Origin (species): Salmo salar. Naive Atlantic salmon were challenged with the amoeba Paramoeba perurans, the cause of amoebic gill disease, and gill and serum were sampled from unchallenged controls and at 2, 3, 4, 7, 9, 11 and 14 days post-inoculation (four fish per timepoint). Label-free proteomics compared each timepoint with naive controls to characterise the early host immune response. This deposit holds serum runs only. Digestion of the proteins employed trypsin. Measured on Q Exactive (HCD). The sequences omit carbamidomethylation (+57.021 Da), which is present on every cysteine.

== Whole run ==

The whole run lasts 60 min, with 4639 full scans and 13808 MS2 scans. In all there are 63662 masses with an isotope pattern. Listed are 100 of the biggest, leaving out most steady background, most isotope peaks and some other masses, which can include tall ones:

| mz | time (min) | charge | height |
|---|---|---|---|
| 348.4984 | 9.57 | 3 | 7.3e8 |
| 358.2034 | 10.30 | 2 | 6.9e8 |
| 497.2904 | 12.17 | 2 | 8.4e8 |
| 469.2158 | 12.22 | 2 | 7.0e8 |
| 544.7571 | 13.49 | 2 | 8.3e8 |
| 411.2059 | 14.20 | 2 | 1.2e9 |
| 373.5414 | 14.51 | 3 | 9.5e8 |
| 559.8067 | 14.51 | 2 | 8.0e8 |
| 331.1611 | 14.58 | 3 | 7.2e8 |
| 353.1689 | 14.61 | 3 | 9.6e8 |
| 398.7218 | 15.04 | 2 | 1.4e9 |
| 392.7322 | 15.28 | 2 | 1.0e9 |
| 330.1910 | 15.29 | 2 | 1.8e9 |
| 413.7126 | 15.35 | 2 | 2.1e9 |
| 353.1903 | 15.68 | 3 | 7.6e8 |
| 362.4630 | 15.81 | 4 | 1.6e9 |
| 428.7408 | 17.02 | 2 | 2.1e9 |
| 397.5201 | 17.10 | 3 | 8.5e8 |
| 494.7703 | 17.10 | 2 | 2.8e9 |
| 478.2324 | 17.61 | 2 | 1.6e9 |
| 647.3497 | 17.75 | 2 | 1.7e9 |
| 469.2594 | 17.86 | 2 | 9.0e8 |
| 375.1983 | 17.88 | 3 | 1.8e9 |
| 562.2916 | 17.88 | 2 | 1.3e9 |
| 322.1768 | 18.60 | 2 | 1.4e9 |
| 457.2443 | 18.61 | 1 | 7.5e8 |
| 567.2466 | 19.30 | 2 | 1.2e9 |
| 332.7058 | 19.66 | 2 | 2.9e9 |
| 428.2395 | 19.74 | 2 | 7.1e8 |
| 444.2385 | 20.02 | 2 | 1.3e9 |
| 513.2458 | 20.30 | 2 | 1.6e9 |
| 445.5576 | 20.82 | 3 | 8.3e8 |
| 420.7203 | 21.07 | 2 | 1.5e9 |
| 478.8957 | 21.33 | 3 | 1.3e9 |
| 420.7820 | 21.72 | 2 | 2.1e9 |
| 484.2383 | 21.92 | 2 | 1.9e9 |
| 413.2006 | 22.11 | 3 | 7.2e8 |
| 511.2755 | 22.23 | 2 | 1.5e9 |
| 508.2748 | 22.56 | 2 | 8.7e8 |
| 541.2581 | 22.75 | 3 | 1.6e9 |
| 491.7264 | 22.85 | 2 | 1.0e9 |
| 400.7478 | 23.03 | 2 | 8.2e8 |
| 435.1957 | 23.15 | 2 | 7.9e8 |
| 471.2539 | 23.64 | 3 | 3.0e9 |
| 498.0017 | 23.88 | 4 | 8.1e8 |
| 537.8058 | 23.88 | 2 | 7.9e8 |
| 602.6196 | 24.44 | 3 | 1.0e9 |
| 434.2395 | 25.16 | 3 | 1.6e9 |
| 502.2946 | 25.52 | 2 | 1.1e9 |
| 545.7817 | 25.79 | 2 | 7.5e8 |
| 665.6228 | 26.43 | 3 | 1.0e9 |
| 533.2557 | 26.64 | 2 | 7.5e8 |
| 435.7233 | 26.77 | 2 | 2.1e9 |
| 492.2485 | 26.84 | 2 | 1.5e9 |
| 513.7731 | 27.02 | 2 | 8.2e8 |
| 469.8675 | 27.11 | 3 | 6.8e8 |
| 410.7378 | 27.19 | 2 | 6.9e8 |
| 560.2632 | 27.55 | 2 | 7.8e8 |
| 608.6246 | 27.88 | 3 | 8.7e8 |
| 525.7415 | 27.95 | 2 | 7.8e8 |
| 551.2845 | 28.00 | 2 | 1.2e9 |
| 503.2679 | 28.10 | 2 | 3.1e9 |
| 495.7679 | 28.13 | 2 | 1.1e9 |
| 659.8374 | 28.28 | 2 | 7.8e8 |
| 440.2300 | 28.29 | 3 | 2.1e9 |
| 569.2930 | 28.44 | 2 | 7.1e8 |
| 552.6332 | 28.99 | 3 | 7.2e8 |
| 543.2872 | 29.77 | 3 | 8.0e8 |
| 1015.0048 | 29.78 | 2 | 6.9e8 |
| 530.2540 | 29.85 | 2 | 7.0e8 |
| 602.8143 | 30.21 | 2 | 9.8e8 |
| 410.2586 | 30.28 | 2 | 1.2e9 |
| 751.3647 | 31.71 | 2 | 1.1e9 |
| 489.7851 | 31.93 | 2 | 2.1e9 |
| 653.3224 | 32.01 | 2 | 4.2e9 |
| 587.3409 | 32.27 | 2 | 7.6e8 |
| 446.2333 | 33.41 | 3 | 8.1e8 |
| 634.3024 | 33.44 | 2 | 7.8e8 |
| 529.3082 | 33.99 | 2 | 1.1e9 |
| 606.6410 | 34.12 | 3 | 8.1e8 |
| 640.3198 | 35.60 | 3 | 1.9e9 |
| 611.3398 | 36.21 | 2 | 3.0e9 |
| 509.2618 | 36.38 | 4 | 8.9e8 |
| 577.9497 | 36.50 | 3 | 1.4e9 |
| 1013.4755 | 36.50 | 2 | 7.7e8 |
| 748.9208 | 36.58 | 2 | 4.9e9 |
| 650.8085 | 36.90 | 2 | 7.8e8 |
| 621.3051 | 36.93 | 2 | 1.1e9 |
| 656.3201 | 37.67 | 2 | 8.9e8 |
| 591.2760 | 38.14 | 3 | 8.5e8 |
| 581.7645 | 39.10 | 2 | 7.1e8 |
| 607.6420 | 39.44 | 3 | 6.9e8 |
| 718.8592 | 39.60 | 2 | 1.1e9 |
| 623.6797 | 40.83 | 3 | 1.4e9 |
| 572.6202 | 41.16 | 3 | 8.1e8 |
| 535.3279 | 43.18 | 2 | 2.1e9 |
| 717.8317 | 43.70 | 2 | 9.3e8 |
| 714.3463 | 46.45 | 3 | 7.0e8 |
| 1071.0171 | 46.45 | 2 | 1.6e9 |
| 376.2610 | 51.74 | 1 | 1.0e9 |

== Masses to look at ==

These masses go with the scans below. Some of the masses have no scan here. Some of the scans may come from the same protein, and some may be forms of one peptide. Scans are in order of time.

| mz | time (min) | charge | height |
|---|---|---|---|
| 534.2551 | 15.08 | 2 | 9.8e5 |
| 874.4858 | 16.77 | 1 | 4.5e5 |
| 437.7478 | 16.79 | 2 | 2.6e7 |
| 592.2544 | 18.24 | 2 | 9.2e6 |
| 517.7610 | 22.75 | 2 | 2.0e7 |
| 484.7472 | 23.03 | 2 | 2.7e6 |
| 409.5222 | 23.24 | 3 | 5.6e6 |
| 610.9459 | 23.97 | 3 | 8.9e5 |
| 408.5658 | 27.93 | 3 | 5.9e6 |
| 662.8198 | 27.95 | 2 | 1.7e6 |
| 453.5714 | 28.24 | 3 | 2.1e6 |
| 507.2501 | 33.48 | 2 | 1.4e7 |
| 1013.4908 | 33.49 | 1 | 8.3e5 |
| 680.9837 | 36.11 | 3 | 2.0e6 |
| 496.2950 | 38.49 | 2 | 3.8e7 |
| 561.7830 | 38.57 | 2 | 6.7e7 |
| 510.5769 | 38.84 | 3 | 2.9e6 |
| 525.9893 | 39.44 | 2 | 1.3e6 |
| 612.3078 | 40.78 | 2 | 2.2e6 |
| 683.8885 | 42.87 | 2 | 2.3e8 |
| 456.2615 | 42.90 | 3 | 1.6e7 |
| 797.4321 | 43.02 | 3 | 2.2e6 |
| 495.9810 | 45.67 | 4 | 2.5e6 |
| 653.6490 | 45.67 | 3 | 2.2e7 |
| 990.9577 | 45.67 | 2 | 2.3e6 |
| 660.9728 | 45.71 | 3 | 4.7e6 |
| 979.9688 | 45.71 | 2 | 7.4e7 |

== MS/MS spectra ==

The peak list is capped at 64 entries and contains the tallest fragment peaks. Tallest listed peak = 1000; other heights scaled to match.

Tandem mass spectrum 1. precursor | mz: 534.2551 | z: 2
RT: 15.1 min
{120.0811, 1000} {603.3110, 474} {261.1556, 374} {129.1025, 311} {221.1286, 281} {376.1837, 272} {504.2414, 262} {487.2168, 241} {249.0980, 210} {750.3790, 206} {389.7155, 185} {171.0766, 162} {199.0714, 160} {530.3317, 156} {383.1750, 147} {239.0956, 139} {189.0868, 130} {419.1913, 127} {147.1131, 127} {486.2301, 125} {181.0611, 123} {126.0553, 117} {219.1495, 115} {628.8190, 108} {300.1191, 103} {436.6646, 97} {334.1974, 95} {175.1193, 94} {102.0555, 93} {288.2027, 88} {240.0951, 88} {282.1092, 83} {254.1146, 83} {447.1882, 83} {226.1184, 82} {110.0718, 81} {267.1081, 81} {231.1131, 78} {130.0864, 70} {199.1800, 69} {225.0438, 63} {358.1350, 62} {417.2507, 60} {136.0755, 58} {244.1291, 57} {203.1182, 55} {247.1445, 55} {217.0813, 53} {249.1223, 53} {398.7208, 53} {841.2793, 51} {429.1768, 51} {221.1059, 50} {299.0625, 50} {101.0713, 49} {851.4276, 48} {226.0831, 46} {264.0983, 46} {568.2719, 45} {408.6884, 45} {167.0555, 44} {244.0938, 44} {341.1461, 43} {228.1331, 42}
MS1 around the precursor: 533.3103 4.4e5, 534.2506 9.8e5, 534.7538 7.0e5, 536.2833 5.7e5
Peaks accounted for:
immonium Q: 101.0713
a1: 102.0555
immonium F: 120.0811
y1-H2O: 129.1025
y1-NH3: 130.0864
y1: 147.1131
a2: 189.0868
b2-H2O: 199.0714
b2: 217.0813
int(FV-CO): 219.1495
int(TF-CO): 221.1286
int(VQ): 228.1331
int(TF-H2O): 231.1131
int(QD): 244.0938
y2-NH3: 244.1291
int(FV): 247.1445
int(TF): 249.1223
y2: 261.1556
b3-H2O: 300.1191
int(QDN): 358.1350
y3: 376.1837
b4-H2O: 447.1882
y4-H2O: 486.2301
y4-NH3: 487.2168
y4: 504.2414
y5: 603.3110
y6: 750.3790
y7: 851.4276
Peptide call: ESTFVQDNK (0.99)
Protein: Cadherin-1 (LOC106587268, A0A1S3PUT7)

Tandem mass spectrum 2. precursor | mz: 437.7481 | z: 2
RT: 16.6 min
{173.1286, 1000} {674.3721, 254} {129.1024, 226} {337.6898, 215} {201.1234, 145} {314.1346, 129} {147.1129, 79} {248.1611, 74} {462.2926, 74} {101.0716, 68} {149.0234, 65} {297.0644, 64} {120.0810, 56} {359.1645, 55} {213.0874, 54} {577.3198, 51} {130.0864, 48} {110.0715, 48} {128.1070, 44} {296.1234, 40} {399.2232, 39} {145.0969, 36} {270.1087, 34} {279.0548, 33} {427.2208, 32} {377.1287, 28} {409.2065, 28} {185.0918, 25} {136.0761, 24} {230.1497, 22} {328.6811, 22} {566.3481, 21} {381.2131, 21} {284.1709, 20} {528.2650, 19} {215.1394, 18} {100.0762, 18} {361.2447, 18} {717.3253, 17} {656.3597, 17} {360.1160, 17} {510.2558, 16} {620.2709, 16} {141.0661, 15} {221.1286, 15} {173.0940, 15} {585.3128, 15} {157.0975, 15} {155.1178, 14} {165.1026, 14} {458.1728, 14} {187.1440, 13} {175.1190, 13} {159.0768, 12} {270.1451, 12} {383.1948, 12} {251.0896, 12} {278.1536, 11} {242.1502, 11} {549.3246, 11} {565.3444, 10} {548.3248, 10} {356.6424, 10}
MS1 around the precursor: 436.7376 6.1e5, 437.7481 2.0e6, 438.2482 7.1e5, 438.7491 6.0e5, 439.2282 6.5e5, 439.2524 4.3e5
Peaks accounted for:
y1-H2O: 129.1024
y1-NH3: 130.0864
y1: 147.1129
a2: 173.1286
int(PD-CO): 185.0918
int(TI-CO): 187.1440
b2: 201.1234
int(PD): 213.0874
int(TI): 215.1394
y2-H2O: 230.1497
y2: 248.1611
int(PDT-H2O): 296.1234
int(PDT): 314.1346
y6-H2O²⁺: 328.6811
y6²⁺: 337.6898
y3: 361.2447
int(PDTI): 427.2208
y4: 462.2926
int(PDTIT): 528.2650
y5: 577.3198
y6-H2O: 656.3597
y6: 674.3721
Peptide call: TVPDTITK (0.99)
Protein: Alpha-2-macroglobulin isoform X1 (LOC106612540, A0ABM3FAX4)

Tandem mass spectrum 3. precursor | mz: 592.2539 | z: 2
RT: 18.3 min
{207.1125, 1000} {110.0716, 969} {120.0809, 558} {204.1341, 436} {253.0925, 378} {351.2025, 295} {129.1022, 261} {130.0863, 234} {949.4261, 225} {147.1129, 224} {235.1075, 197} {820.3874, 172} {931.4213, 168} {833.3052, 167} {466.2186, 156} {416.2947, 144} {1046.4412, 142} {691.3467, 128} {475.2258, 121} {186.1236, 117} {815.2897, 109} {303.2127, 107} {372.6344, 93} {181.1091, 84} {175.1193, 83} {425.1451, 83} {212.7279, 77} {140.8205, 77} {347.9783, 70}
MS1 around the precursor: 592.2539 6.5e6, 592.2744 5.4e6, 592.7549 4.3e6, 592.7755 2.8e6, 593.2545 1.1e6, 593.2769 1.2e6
Peaks accounted for:
immonium H: 110.0716
immonium F: 120.0809
y1-H2O: 129.1022
y1-NH3: 130.0863
y1: 147.1129
y2-H2O: 186.1236
y2: 204.1341
b2: 253.0925
y3: 351.2025
b7-H2O²⁺: 372.6344
b4: 425.1451
b8-H2O: 815.2897
b8: 833.3052
y9: 931.4213
y10: 1046.4412
Peptide call: HDDGSYSAFGK (0.99)
Protein: Alpha-2-macroglobulin isoform X1 (LOC106612540, A0ABM3FAX4)

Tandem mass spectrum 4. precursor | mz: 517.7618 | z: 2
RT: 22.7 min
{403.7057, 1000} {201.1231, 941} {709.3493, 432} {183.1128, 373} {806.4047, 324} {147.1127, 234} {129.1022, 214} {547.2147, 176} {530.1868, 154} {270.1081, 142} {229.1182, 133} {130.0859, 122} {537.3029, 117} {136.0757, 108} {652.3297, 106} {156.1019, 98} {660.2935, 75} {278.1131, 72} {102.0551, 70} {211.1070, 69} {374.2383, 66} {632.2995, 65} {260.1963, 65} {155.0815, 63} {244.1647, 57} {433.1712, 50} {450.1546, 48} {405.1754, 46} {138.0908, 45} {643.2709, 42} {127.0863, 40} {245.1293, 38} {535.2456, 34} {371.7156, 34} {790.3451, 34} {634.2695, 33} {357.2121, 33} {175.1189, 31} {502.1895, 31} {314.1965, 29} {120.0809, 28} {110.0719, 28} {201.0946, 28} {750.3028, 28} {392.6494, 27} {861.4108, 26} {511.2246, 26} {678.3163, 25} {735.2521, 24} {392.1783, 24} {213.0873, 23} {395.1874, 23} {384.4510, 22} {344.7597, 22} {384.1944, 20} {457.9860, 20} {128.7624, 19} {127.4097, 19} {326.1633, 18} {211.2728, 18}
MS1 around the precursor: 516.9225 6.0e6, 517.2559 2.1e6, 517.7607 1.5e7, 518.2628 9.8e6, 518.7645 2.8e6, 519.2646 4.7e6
Peaks accounted for:
a1: 102.0551
int(PG-CO): 127.0863
y1-H2O: 129.1022
y1-NH3: 130.0859
immonium Y: 136.0757
y1: 147.1127
int(PG): 155.0815
a2: 201.1231
b2-H2O: 211.1070
b2: 229.1182
y2: 260.1963
int(PGD): 270.1081
int(YN): 278.1131
y3-NH3: 357.2121
y3: 374.2383
y7²⁺: 403.7057
int(PGDY): 433.1712
y4: 537.3029
int(PGDYN): 547.2147
b6-H2O: 643.2709
y5: 652.3297
y6: 709.3493
y7: 806.4047
Peptide call: EVPGDYNIK (0.99)
Protein: Alpha-2-macroglobulin isoform X1 (LOC106612540, A0ABM3FAX4)

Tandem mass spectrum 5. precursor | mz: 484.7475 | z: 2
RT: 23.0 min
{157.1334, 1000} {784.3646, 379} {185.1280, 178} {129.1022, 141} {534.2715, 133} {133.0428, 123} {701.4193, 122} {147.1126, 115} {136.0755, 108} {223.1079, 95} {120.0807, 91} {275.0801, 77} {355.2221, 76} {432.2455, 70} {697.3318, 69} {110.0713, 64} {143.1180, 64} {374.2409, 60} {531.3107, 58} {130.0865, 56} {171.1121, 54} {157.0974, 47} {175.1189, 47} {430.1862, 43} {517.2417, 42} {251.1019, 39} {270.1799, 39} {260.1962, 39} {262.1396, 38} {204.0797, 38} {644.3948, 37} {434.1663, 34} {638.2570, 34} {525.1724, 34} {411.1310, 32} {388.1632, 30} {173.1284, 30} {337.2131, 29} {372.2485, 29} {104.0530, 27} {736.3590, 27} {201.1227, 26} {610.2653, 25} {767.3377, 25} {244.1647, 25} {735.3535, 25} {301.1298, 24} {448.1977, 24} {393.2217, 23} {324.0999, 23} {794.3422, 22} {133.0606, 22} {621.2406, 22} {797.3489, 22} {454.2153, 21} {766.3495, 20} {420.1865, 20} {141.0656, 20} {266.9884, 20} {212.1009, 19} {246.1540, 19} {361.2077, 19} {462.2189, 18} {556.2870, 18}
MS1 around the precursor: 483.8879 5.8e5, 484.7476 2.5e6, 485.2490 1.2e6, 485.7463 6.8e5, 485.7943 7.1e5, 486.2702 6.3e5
Peaks accounted for:
y1-H2O: 129.1022
y1-NH3: 130.0865
immonium C(cam): 133.0428
immonium Y: 136.0755
y1: 147.1126
a2: 157.1334
int(IS-CO): 173.1284
b2: 185.1280
int(IS): 201.1227
int(SY-CO): 223.1079
a3: 244.1647
int(SY): 251.1019
y2: 260.1962
int(CN): 275.0801
int(YC): 324.0999
y3: 374.2409
int(CNL): 388.1632
int(SYC): 411.1310
y4-NH3: 517.2417
int(SYCN): 525.1724
y4: 534.2715
y5: 697.3318
y6-H2O: 766.3495
y6-NH3: 767.3377
y6: 784.3646
Peptide call: AISYCNLK (0.99)
Protein: a variant or close relative of Hemagglutinin/amebocyte aggregation factor (LOC106599956, A0ABM3DAF0)

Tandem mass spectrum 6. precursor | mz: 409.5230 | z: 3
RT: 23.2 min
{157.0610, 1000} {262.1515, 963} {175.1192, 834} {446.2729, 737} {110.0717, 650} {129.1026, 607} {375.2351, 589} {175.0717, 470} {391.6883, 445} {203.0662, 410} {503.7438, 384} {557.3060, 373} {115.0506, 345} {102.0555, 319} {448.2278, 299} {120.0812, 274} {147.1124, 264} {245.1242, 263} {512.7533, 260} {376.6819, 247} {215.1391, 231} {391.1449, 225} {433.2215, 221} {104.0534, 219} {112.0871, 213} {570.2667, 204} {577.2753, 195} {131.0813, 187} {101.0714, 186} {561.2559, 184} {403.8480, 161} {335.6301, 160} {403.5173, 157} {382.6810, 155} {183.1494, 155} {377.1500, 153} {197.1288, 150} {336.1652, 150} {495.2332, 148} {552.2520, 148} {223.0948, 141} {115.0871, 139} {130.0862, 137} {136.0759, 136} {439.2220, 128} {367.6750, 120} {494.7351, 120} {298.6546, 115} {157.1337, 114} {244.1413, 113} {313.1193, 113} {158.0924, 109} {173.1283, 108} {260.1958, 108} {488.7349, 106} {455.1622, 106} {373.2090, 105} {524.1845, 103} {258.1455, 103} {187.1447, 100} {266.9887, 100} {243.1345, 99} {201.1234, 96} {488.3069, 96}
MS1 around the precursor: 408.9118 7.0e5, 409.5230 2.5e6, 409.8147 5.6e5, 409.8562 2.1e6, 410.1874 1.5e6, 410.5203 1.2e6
Peaks accounted for:
immonium Q: 101.0714
immonium E: 102.0555
immonium R-NH3: 112.0871
y1-NH3: 158.0924
int(LS-CO): 173.1283
a2: 175.0717
y1: 175.1192
int(LS): 201.1234
b2: 203.0662
int(EI-CO): 215.1391
int(EI): 243.1345
y2-H2O: 244.1413
y2-NH3: 245.1242
y2: 262.1515
y3: 375.2351
y7-H2O²⁺: 382.6810
y7²⁺: 391.6883
parent-H2O³⁺: 403.5173
parent-NH3³⁺: 403.8480
y8-H2O²⁺: 439.2220
y4: 446.2729
y8²⁺: 448.2278
y9-H2O²⁺: 503.7438
y9²⁺: 512.7533
y5-NH3: 557.3060
y10-H2O²⁺: 561.2559
y10²⁺: 570.2667
Peptide call: SDEIGEQALSR and a sodium ion in place of a proton (+21.982 Da), position not fixed by the fragments (0.90)
Protein: Hemoglobin subunit alpha-4 (HBA4, B5XD73) (or a close relative)

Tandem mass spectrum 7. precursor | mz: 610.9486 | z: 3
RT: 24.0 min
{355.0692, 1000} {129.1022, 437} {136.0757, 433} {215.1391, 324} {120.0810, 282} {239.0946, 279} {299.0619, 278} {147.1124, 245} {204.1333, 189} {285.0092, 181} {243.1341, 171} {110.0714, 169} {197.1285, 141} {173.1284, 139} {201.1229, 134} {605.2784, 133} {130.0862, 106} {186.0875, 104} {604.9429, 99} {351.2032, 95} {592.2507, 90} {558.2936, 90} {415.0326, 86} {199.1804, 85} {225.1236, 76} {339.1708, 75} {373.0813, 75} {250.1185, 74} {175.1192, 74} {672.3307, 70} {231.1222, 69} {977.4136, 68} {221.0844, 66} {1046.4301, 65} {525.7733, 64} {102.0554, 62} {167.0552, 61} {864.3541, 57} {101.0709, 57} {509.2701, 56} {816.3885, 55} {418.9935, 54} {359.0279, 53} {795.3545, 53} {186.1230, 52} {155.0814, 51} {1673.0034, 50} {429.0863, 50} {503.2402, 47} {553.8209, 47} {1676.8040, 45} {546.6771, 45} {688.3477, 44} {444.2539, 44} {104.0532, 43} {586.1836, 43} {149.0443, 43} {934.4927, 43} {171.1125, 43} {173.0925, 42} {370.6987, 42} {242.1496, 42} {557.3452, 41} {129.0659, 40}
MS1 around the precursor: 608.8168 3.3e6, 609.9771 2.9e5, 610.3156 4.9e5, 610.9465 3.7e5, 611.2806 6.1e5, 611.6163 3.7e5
Relative to scan 3, this peptide measures about 647.33 Da heavier. Recurring here: scan 3's y1, y2, y3 and y10.
Peaks accounted for:
a1: 102.0554
immonium H: 110.0714
immonium F: 120.0810
y1-H2O: 129.1022
y1-NH3: 130.0862
immonium Y: 136.0757
y1: 147.1124
y2-H2O: 186.1230
y2: 204.1333
a2: 215.1391
b2-H2O: 225.1236
b2: 243.1341
b3-H2O: 339.1708
y3: 351.2032
y5: 509.2701
y11²⁺: 592.2507
parent-H2O³⁺: 604.9429
parent-NH3³⁺: 605.2784
y6: 672.3307
y8: 816.3885
y10: 1046.4301
Peptide call: ELNYKHDDGSYSAFGK (0.99)
Protein: Alpha-2-macroglobulin isoform X1 (LOC106612540, A0ABM3FAX4)

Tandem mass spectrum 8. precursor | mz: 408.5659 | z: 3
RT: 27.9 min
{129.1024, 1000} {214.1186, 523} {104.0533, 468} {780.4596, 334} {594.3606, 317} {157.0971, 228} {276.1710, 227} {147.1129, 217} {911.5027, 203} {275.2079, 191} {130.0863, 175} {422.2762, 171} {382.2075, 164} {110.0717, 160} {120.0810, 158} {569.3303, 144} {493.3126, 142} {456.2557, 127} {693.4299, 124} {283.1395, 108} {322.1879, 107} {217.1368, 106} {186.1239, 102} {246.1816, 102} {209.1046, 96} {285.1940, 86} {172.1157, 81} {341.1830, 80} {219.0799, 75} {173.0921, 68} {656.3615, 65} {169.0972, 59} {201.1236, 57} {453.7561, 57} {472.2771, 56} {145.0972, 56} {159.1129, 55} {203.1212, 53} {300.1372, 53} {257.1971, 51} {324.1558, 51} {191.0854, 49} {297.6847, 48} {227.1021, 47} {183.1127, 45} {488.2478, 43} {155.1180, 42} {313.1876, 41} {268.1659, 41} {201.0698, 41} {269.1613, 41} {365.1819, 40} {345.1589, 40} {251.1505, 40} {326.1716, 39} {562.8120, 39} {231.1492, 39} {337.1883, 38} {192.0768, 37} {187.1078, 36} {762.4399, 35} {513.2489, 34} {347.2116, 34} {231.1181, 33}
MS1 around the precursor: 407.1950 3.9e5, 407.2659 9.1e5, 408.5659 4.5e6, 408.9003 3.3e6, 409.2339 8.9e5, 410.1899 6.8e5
Peaks accounted for:
immonium F: 120.0810
y1-H2O: 129.1024
y1-NH3: 130.0863
y1: 147.1129
a2: 186.1239
b2: 214.1186
y2-H2O: 257.1971
y2: 275.2079
a3: 285.1940
b3: 313.1876
y3: 422.2762
y7²⁺: 456.2557
y9²⁺: 562.8120
y7: 911.5027
Peptide call: VNVFDNLFKK (0.99)
Protein: Neurofilament heavy polypeptide isoform X1 (LOC106567121, A0A1S3LKT6)

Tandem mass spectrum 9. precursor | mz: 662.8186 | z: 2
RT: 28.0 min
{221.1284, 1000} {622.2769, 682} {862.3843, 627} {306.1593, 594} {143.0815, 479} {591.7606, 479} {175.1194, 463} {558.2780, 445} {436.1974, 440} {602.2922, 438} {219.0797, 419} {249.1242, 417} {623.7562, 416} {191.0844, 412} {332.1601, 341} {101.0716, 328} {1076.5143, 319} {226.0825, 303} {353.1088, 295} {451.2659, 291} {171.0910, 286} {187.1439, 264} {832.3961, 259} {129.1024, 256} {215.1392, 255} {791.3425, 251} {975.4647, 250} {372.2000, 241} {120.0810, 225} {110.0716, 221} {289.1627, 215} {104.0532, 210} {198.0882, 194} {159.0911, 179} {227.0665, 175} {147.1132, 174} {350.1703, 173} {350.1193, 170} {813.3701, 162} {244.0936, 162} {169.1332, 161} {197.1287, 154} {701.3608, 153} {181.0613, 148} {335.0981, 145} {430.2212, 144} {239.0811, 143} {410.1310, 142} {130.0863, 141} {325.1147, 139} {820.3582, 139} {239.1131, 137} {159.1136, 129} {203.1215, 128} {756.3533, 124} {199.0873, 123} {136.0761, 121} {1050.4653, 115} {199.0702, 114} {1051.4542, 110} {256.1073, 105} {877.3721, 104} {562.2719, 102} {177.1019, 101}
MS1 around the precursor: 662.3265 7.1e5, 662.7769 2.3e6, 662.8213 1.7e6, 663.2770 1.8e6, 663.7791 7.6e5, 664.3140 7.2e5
Peaks accounted for:
immonium Q: 101.0716
immonium M: 104.0532
immonium F: 120.0810
y1: 175.1194
a2: 221.1284
b2: 249.1242
y2: 306.1593
b3-H2O: 332.1601
b3: 350.1703
y6: 791.3425
y7: 862.3843
y8: 975.4647
y9: 1076.5143
Peptide call: TFTLAQNQDMR (0.99)
Protein: Alpha-2-macroglobulin isoform X1 (LOC106612540, A0ABM3FAX4)

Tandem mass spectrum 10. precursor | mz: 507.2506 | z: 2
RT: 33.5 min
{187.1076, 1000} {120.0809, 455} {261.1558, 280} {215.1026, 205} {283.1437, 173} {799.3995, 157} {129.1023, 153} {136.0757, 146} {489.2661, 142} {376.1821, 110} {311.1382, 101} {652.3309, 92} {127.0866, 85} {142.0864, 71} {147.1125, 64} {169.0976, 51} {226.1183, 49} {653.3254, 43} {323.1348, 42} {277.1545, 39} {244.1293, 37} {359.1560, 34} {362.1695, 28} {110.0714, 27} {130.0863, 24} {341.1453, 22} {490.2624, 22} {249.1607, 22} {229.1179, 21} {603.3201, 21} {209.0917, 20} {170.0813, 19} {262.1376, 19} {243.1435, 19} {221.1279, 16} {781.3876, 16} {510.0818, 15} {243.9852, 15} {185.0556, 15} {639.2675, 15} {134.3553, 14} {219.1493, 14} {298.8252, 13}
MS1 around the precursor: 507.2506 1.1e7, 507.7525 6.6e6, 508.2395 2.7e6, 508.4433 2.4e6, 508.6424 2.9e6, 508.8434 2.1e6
Peaks accounted for:
immonium F: 120.0809
y1-H2O: 129.1023
y1-NH3: 130.0863
immonium Y: 136.0757
y1: 147.1125
a2: 187.1076
b2: 215.1026
int(LD): 229.1179
y2-H2O: 243.1435
y2-NH3: 244.1293
int(YL-CO): 249.1607
y2: 261.1558
int(YL): 277.1545
int(FY-CO): 283.1437
int(FY): 311.1382
y3-NH3: 359.1560
b3: 362.1695
y3: 376.1821
y4: 489.2661
y5: 652.3309
y6-H2O: 781.3876
y6: 799.3995
Peptide call: DVFYLDNK (0.99)
Protein: Alpha-2-antiplasmin-like (LOC106603572, A0A1S3RM62)

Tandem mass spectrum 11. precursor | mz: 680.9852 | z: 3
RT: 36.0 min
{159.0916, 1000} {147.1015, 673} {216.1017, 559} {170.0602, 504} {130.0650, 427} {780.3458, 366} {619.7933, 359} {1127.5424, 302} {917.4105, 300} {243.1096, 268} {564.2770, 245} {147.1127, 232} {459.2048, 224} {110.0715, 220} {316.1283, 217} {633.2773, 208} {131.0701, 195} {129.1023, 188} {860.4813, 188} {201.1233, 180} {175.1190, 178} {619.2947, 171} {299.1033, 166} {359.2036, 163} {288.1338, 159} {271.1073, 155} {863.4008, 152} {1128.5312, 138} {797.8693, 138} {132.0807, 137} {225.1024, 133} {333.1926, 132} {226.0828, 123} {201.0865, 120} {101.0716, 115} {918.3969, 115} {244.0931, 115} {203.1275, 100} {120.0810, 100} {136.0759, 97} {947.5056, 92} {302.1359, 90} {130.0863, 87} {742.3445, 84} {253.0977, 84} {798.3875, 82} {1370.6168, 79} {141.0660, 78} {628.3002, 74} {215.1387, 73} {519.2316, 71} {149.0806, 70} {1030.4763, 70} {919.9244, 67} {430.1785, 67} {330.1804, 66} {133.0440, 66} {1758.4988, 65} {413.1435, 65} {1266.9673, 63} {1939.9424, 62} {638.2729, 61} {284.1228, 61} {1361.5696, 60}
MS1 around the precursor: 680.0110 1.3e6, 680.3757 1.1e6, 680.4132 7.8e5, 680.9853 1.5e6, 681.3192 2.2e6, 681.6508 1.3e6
Peaks accounted for:
immonium Q: 101.0716
immonium H: 110.0715
immonium F: 120.0810
immonium C(cam): 133.0440
immonium W: 159.0916
y1: 175.1190
int(EN-H2O): 226.0828
int(NQ): 243.1096
int(EN): 244.0931
a2: 288.1338
b2: 316.1283
y3: 359.2036
b3-NH3: 413.1435
b3: 430.1785
y7²⁺: 459.2048
y4: 519.2316
y9²⁺: 564.2770
y10-H2O²⁺: 619.2947
y10-NH3²⁺: 619.7933
y10²⁺: 628.3002
y5: 633.2773
y12²⁺: 742.3445
y6: 780.3458
y13-NH3²⁺: 797.8693
y14²⁺: 863.4008
y7: 917.4105
y8: 1030.4763
y9: 1127.5424
y11: 1370.6168
Peptide call: WENQLDQPLHFNCPSR (0.99)
Protein: Hemagglutinin/amebocyte aggregation factor (LOC106599956, A0ABM3DAF0)

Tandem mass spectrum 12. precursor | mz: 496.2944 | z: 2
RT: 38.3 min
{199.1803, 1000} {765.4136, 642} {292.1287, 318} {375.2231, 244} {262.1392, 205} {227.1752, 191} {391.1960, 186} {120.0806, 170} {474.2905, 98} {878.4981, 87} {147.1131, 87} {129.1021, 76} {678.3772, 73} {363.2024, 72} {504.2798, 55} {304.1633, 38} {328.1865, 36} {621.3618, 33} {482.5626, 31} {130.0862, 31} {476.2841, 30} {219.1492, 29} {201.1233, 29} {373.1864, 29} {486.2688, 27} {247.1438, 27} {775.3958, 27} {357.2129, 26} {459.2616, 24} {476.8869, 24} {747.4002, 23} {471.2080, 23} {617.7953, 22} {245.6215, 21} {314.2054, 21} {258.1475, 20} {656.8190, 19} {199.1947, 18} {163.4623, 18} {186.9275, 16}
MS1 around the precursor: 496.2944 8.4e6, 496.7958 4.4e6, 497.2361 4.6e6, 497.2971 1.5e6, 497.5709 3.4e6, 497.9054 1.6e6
Peaks accounted for:
immonium F: 120.0806
y1-H2O: 129.1021
y1-NH3: 130.0862
y1: 147.1131
a2: 199.1803
int(LS): 201.1233
int(FV-CO): 219.1492
b2: 227.1752
int(FV): 247.1438
y2: 262.1392
int(SGF): 292.1287
int(GFV): 304.1633
b3: 314.2054
int(VLD): 328.1865
y3-H2O: 357.2129
y3: 375.2231
int(SGFV): 391.1960
y4: 474.2905
y5: 621.3618
y6: 678.3772
y7-H2O: 747.4002
y7: 765.4136
y8: 878.4981
Peptide call: LLSGFVLDK (0.99)
Protein: Alpha-2-macroglobulin isoform X1 (LOC106612540, A0ABM3FAX4)

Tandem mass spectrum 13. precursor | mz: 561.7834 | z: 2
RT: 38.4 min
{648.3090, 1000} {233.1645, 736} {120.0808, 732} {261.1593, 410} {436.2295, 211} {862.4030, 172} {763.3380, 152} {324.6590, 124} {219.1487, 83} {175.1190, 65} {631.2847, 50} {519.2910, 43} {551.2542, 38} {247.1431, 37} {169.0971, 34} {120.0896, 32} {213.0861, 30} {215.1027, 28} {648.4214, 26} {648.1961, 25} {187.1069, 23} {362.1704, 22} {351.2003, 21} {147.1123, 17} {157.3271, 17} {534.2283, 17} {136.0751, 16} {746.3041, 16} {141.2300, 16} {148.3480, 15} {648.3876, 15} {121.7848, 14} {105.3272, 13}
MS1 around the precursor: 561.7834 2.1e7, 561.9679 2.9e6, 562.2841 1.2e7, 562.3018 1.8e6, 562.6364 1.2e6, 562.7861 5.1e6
Peaks accounted for:
immonium F: 120.0808
y1: 175.1190
int(VD-CO): 187.1069
int(DP): 213.0861
int(VD): 215.1027
int(FV-CO): 219.1487
a2: 233.1645
int(FV): 247.1431
b2: 261.1593
y5²⁺: 324.6590
int(FVD): 362.1704
y3: 436.2295
y4-NH3: 534.2283
y4: 551.2542
y5-NH3: 631.2847
y5: 648.3090
y6-NH3: 746.3041
y6: 763.3380
y7: 862.4030
Peptide call: LFVDPDNFR (0.99)
Protein: Hemoglobin subunit beta-1 (HBB1, C0H824) (or a close relative)

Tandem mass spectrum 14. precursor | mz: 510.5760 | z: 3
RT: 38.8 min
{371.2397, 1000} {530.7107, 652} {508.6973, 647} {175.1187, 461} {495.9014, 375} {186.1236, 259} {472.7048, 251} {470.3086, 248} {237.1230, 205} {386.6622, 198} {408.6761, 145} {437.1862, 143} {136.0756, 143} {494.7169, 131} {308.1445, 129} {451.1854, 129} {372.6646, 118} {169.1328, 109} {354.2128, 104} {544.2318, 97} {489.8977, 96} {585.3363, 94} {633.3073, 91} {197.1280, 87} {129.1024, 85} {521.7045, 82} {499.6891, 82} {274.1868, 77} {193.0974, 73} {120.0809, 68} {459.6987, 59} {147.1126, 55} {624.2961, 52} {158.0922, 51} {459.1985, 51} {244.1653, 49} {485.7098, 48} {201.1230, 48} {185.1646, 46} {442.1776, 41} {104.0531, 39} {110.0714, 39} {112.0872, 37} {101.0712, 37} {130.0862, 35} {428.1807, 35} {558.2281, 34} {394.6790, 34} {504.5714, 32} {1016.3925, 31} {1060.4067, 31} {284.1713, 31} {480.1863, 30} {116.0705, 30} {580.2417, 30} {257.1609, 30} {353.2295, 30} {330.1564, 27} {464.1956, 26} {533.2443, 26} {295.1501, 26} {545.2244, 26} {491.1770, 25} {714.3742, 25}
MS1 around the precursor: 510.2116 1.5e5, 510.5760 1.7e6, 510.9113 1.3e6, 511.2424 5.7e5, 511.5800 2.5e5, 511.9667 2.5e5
Peaks accounted for:
immonium R-NH3: 112.0872
immonium Y: 136.0756
y1-NH3: 158.0922
y1: 175.1187
y3²⁺: 186.1236
a2: 237.1230
y2-NH3: 257.1609
y2: 274.1868
y3-H2O: 353.2295
y3-NH3: 354.2128
y3: 371.2397
y4: 470.3086
parent-H2O³⁺: 504.5714
y9²⁺: 533.2443
y5: 585.3363
y11-H2O²⁺: 624.2961
y11²⁺: 633.3073
y6: 714.3742
b9: 1060.4067
Peptide call: TYSLAIEEDVPVR, carrying a calcium ion in place of two protons (+37.947 Da) at an undetermined site (0.90)
Protein: Alpha-2-macroglobulin isoform X1 (LOC106612540, A0ABM3FAX4)

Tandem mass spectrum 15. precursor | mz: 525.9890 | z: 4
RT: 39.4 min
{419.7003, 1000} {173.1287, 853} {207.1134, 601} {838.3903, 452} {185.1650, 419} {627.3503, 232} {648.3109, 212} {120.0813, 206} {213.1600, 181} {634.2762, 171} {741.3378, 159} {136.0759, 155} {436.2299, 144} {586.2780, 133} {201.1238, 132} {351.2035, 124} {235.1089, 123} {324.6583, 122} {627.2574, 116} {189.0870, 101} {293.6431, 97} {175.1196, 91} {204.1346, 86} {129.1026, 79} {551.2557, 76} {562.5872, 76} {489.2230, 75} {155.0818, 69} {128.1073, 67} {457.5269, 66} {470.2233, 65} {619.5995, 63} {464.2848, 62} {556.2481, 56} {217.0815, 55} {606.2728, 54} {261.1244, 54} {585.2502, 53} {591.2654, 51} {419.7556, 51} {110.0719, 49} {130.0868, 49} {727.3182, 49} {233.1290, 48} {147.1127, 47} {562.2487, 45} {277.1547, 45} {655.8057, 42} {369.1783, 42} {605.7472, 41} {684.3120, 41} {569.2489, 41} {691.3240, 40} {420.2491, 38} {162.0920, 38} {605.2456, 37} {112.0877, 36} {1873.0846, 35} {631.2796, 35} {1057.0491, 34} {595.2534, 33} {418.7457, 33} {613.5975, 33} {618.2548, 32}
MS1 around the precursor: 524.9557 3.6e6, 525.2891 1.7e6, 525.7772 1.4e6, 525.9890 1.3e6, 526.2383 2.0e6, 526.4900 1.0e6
Peaks accounted for:
immonium H: 110.0719
immonium R-NH3: 112.0877
immonium F: 120.0813
a2: 173.1287
y1: 175.1196
b2: 201.1238
y5²⁺: 324.6583
y3: 436.2299
y4: 551.2557
y14³⁺: 562.2487
y14³⁺ iso1: 562.5872
y10²⁺: 631.2796
y16³⁺: 634.2762
y5: 648.3109
b13²⁺: 727.3182
Peptide call: SLSETHANTLFVDPDNFR plus a potassium ion in place of a proton (+37.956 Da), site not determined (0.40)
Protein: Hemoglobin subunit beta-1 (HBB1, C0H824) (or a close relative), if the peptide is right

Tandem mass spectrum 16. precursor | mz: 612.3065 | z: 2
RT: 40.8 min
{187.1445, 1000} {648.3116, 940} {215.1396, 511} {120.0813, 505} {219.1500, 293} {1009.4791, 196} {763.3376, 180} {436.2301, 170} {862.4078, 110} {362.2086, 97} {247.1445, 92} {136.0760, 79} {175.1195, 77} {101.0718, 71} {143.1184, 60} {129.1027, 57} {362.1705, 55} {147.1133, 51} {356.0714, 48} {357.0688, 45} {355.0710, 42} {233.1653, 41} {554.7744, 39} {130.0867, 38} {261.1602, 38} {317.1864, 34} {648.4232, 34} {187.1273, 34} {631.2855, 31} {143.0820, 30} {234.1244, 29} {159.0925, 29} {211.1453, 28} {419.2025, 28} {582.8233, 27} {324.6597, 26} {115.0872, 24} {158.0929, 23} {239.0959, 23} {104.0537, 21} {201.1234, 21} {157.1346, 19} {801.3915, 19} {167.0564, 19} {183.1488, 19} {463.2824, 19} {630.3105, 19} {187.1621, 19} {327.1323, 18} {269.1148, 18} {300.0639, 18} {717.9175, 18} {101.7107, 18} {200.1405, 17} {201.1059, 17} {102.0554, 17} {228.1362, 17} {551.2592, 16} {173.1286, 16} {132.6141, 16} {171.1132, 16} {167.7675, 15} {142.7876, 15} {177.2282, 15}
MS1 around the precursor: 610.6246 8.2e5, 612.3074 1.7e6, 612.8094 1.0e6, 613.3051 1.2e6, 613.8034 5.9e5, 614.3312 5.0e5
Relative to scan 13, this peptide measures about 101.05 Da heavier. Shared peaks include scan 13's y1, y3, y4, y5, y5²⁺, y6 and y7. Shifted by that mass: that scan's b2 to 362.2086 (b3 here).
Peaks accounted for:
immonium F: 120.0813
y1-NH3: 158.0929
y1: 175.1195
a2: 187.1445
b2: 215.1396
int(FV-CO): 219.1500
int(LF-CO): 233.1653
int(FV): 247.1445
int(LF): 261.1602
y5²⁺: 324.6597
int(PDN): 327.1323
int(FVD): 362.1705
b3: 362.2086
y3-NH3: 419.2025
y3: 436.2301
y4: 551.2592
y5-NH3: 631.2855
y5: 648.3116
y6: 763.3376
y7: 862.4078
y8: 1009.4791
Peptide call: TLFVDPDNFR (0.99)
Protein: Hemoglobin subunit beta-1 (HBB1, C0H824) (or a close relative)

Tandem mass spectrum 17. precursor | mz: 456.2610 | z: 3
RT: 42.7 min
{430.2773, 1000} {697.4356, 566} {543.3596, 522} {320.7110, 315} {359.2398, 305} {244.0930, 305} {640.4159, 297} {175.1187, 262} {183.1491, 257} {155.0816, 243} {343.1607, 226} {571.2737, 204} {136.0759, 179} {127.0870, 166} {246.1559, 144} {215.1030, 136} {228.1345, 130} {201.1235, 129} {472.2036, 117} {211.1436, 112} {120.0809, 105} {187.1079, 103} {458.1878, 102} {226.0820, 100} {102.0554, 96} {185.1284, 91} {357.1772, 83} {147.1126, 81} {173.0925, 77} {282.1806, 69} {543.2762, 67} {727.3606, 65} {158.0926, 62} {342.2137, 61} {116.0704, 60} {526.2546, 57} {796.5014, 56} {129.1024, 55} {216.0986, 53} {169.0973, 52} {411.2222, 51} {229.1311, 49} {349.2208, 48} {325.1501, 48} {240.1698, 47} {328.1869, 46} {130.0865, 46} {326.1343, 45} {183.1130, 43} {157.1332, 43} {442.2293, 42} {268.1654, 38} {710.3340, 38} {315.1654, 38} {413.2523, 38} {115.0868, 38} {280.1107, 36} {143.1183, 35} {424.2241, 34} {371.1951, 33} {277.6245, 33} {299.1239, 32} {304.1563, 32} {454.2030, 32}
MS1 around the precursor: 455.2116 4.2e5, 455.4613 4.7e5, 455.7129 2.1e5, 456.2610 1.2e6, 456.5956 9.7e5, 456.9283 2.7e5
Peaks accounted for:
immonium E: 102.0554
int(GP-CO): 127.0870
int(GP): 155.0816
int(LA-CO): 157.1332
y1-NH3: 158.0926
y1: 175.1187
int(PL-CO): 183.1491
int(LA): 185.1284
a2: 187.1079
int(PL): 211.1436
b2: 215.1030
int(NE-CO): 216.0986
int(NE-H2O): 226.0820
int(IN): 228.1345
y2-NH3: 229.1311
int(NE): 244.0930
y2: 246.1559
int(GPL): 268.1654
int(PLA): 282.1806
y6²⁺: 320.7110
b3: 328.1869
y3-NH3: 342.2137
int(DIN): 343.1607
y7²⁺: 349.2208
int(INE): 357.1772
y3: 359.2398
y4-NH3: 413.2523
y4: 430.2773
b4: 442.2293
int(DINE): 472.2036
a5: 543.2762
y5: 543.3596
b5: 571.2737
y6: 640.4159
y7: 697.4356
b7-NH3: 710.3340
b7: 727.3606
y8: 796.5014
Peptide call: VDINEVGPLALAR (0.99)
Protein: Hemoglobin subunit beta-1 (HBB1, C0H824) (or a close relative)

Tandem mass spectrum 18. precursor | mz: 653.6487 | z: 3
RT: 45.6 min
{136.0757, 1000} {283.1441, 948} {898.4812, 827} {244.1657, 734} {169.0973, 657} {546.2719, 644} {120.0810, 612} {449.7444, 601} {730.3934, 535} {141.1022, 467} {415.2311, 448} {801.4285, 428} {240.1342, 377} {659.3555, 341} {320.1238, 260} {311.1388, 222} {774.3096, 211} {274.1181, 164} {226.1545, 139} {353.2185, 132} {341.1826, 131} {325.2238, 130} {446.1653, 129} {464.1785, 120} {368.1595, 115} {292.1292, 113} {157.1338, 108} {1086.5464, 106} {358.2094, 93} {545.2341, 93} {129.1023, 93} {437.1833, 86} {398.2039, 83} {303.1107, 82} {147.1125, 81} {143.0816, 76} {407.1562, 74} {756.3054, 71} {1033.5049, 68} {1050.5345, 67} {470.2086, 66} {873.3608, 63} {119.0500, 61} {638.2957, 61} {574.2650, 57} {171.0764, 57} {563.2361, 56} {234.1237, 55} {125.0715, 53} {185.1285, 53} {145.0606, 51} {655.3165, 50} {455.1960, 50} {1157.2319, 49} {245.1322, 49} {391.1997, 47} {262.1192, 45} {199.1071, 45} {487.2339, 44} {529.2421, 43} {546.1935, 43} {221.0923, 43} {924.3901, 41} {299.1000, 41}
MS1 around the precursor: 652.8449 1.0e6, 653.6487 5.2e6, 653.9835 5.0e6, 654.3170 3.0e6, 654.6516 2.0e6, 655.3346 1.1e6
Peaks accounted for:
immonium F: 120.0810
y1-H2O: 129.1023
immonium Y: 136.0757
int(PA-CO): 141.1022
int(AA): 143.0816
int(GS): 145.0606
y1: 147.1125
int(AI-CO): 157.1338
int(PA): 169.0973
int(AI): 185.1285
int(TP): 199.1071
y2-H2O: 226.1545
int(PAA): 240.1342
y2: 244.1657
int(IM): 245.1322
int(FGS-H2O): 274.1181
a2: 283.1441
int(FGS): 292.1292
int(MGN): 303.1107
b2: 311.1388
int(FGD): 320.1238
y3-NH3: 341.1826
int(PAAI): 353.2185
y3: 358.2094
b3: 368.1595
y4-NH3: 398.2039
int(SFGD): 407.1562
y4: 415.2311
b4-H2O: 437.1833
y9²⁺: 449.7444
b4: 455.1960
y5-NH3: 529.2421
y5: 546.2719
y6: 659.3555
y7: 730.3934
b7-H2O: 756.3054
b7: 774.3096
y8: 801.4285
y9: 898.4812
Peptide call: YFGSFGDVSTPAAIMGNPK (0.99)
Protein: Hemoglobin subunit beta-1 (HBB1, C0H824) (or a close relative)

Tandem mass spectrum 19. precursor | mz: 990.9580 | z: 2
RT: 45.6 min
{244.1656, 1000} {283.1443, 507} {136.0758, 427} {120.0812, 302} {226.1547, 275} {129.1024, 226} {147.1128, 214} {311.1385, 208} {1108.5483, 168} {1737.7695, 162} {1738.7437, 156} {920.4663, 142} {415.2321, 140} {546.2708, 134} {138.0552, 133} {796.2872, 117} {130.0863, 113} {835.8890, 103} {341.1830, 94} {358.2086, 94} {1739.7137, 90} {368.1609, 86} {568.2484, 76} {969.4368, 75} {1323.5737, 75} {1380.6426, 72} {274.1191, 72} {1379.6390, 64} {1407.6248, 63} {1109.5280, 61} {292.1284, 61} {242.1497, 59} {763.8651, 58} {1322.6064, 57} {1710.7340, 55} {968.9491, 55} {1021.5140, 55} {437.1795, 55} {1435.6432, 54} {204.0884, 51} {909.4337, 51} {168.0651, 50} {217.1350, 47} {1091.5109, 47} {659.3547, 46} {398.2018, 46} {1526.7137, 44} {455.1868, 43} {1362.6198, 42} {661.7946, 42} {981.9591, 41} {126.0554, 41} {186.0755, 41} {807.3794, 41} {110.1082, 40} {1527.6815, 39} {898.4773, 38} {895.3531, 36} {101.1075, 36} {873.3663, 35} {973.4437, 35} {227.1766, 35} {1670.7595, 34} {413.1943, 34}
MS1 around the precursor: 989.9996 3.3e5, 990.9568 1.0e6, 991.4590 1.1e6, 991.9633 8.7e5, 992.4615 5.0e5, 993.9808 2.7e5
Compared with scan 18, the neutral mass is about 21.98 Da heavier. The peaks in common include that scan's b4, y1, y2, y3, y4, y5, y6 and y9. Moved by the same mass: scan 18's b7 to 796.2872.
Peaks accounted for:
immonium K: 101.1075
immonium F: 120.0812
y1-H2O: 129.1024
y1-NH3: 130.0863
immonium Y: 136.0758
y1: 147.1128
y2-H2O: 226.1547
y2: 244.1656
int(FGS-H2O): 274.1191
a2: 283.1443
int(FGS): 292.1284
b2: 311.1385
y3-NH3: 341.1830
y3: 358.2086
b3: 368.1609
y4-NH3: 398.2018
y4: 415.2321
b4-H2O: 437.1795
b4: 455.1868
y5: 546.2708
y6: 659.3547
y15²⁺: 763.8651
b7: 796.2872
y16²⁺: 807.3794
y17²⁺: 835.8890
b8: 895.3531
y9: 898.4773
y18²⁺: 909.4337
parent-H2O²⁺: 981.9591
y14-NH3: 1362.6198
y14: 1379.6390
y14 iso1: 1380.6426
b14: 1435.6432
y15: 1526.7137
y17: 1670.7595
b17: 1737.7695
Peptide call: YFGSFGDVSTPAAIMGNPK plus a sodium ion in place of a proton (+21.982 Da), site not determined (0.90)
Protein: Hemoglobin subunit beta-1 (HBB1, C0H824) (or a close relative)

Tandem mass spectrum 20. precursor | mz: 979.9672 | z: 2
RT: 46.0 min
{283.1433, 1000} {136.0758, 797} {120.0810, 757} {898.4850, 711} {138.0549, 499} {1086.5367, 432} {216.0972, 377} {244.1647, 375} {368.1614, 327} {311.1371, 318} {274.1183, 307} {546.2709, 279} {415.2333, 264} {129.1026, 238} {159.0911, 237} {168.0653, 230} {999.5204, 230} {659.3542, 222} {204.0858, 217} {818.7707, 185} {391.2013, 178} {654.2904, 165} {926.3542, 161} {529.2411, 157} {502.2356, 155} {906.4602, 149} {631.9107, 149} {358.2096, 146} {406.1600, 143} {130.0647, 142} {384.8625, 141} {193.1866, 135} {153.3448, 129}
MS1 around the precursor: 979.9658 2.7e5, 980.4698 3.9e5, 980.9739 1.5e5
Same neutral mass as scan 18, at another charge and at about the same time. Recurring here: that scan's b2, b3, y2, y3, y4, y5, y6 and y9.
Peaks accounted for:
immonium F: 120.0810
y1-H2O: 129.1026
immonium Y: 136.0758
y2: 244.1647
a2: 283.1433
b2: 311.1371
y3: 358.2096
b3: 368.1614
y4: 415.2333
y5-NH3: 529.2411
y5: 546.2709
y6: 659.3542
y9: 898.4850
y10: 999.5204
Peptide call: YFGSFGDVSTPAAIMGNPK (0.99)
Protein: Hemoglobin subunit beta-1 (HBB1, C0H824) (or a close relative)

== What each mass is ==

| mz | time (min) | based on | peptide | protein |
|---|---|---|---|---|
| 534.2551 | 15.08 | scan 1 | ESTFVQDNK | Cadherin-1 (A0A1S3PUT7) |
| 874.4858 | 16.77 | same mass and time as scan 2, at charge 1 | TVPDTITK | Alpha-2-macroglobulin isoform X1 (A0ABM3FAX4) |
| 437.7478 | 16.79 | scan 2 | TVPDTITK | Alpha-2-macroglobulin isoform X1 (A0ABM3FAX4) |
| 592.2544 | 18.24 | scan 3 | HDDGSYSAFGK | Alpha-2-macroglobulin isoform X1 (A0ABM3FAX4) |
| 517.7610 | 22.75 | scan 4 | EVPGDYNIK | Alpha-2-macroglobulin isoform X1 (A0ABM3FAX4) |
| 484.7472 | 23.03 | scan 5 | AISYCNLK | a variant or close relative of Hemagglutinin/amebocyte aggregation factor (A0ABM3DAF0) |
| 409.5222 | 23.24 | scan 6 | SDEIGEQALSR + a sodium ion in place of a proton (+21.982 Da) (site open) | HBA4 (or a close relative) |
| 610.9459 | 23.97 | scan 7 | ELNYKHDDGSYSAFGK | Alpha-2-macroglobulin isoform X1 (A0ABM3FAX4) |
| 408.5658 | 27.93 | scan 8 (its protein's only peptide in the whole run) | VNVFDNLFKK | Neurofilament heavy polypeptide isoform X1 (A0A1S3LKT6) (rests on one peptide) |
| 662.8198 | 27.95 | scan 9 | TFTLAQNQDMR | Alpha-2-macroglobulin isoform X1 (A0ABM3FAX4) |
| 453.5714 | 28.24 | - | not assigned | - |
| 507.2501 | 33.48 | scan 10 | DVFYLDNK | Alpha-2-antiplasmin-like (A0A1S3RM62) |
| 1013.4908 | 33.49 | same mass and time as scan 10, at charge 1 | DVFYLDNK | Alpha-2-antiplasmin-like (A0A1S3RM62) |
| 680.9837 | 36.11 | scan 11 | WENQLDQPLHFNCPSR | Hemagglutinin/amebocyte aggregation factor (A0ABM3DAF0) |
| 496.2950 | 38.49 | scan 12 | LLSGFVLDK | Alpha-2-macroglobulin isoform X1 (A0ABM3FAX4) |
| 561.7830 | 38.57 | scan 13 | LFVDPDNFR | HBB1 (or a close relative) |
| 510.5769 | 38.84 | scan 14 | TYSLAIEEDVPVR plus a calcium ion in place of two protons (+37.947 Da), site not determined | Alpha-2-macroglobulin isoform X1 (A0ABM3FAX4) |
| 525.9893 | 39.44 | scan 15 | SLSETHANTLFVDPDNFR with a potassium ion in place of a proton (+37.956 Da) (unlocalised) (only a guess) | HBB1 (or a close relative), if the peptide is right |
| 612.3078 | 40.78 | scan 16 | TLFVDPDNFR | HBB1 (or a close relative) |
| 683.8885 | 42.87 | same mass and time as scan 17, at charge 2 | VDINEVGPLALAR | HBB1 (or a close relative) |
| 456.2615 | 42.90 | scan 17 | VDINEVGPLALAR | HBB1 (or a close relative) |
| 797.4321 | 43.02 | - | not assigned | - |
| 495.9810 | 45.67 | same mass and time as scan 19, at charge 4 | YFGSFGDVSTPAAIMGNPK with a sodium ion in place of a proton (+21.982 Da) (unlocalised) | HBB1 (or a close relative) |
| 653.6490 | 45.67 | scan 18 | YFGSFGDVSTPAAIMGNPK | HBB1 (or a close relative) |
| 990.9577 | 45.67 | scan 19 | YFGSFGDVSTPAAIMGNPK + a sodium ion in place of a proton (+21.982 Da) (site open) | HBB1 (or a close relative) |
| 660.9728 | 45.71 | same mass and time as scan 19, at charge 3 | YFGSFGDVSTPAAIMGNPK with a sodium ion in place of a proton (+21.982 Da); the site is not settled | HBB1 (or a close relative) |
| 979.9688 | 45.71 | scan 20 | YFGSFGDVSTPAAIMGNPK | HBB1 (or a close relative) |

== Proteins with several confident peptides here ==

- Scans 2, 3, 4, 7, 9, 12 and 14: 7 peptides of Alpha-2-macroglobulin isoform X1 (LOC106612540, A0ABM3FAX4). These scans cover residues 797-804, 1054-1069, 1185-1195, 1329-1337, 1404-1412 and 1448-1460 of its 1496 residues.
- Scans 5 and 11: 2 peptides of Hemagglutinin/amebocyte aggregation factor (LOC106599956, A0ABM3DAF0) or of its close relatives.
- Scans 13, 16, 17, 18, 19 and 20: 4 peptides of Hemoglobin subunit beta-1 (HBB1, C0H824). These scans cover residues 86-98, 109-127 and 163-172 of its 214 residues. Scan 15 may belong here too.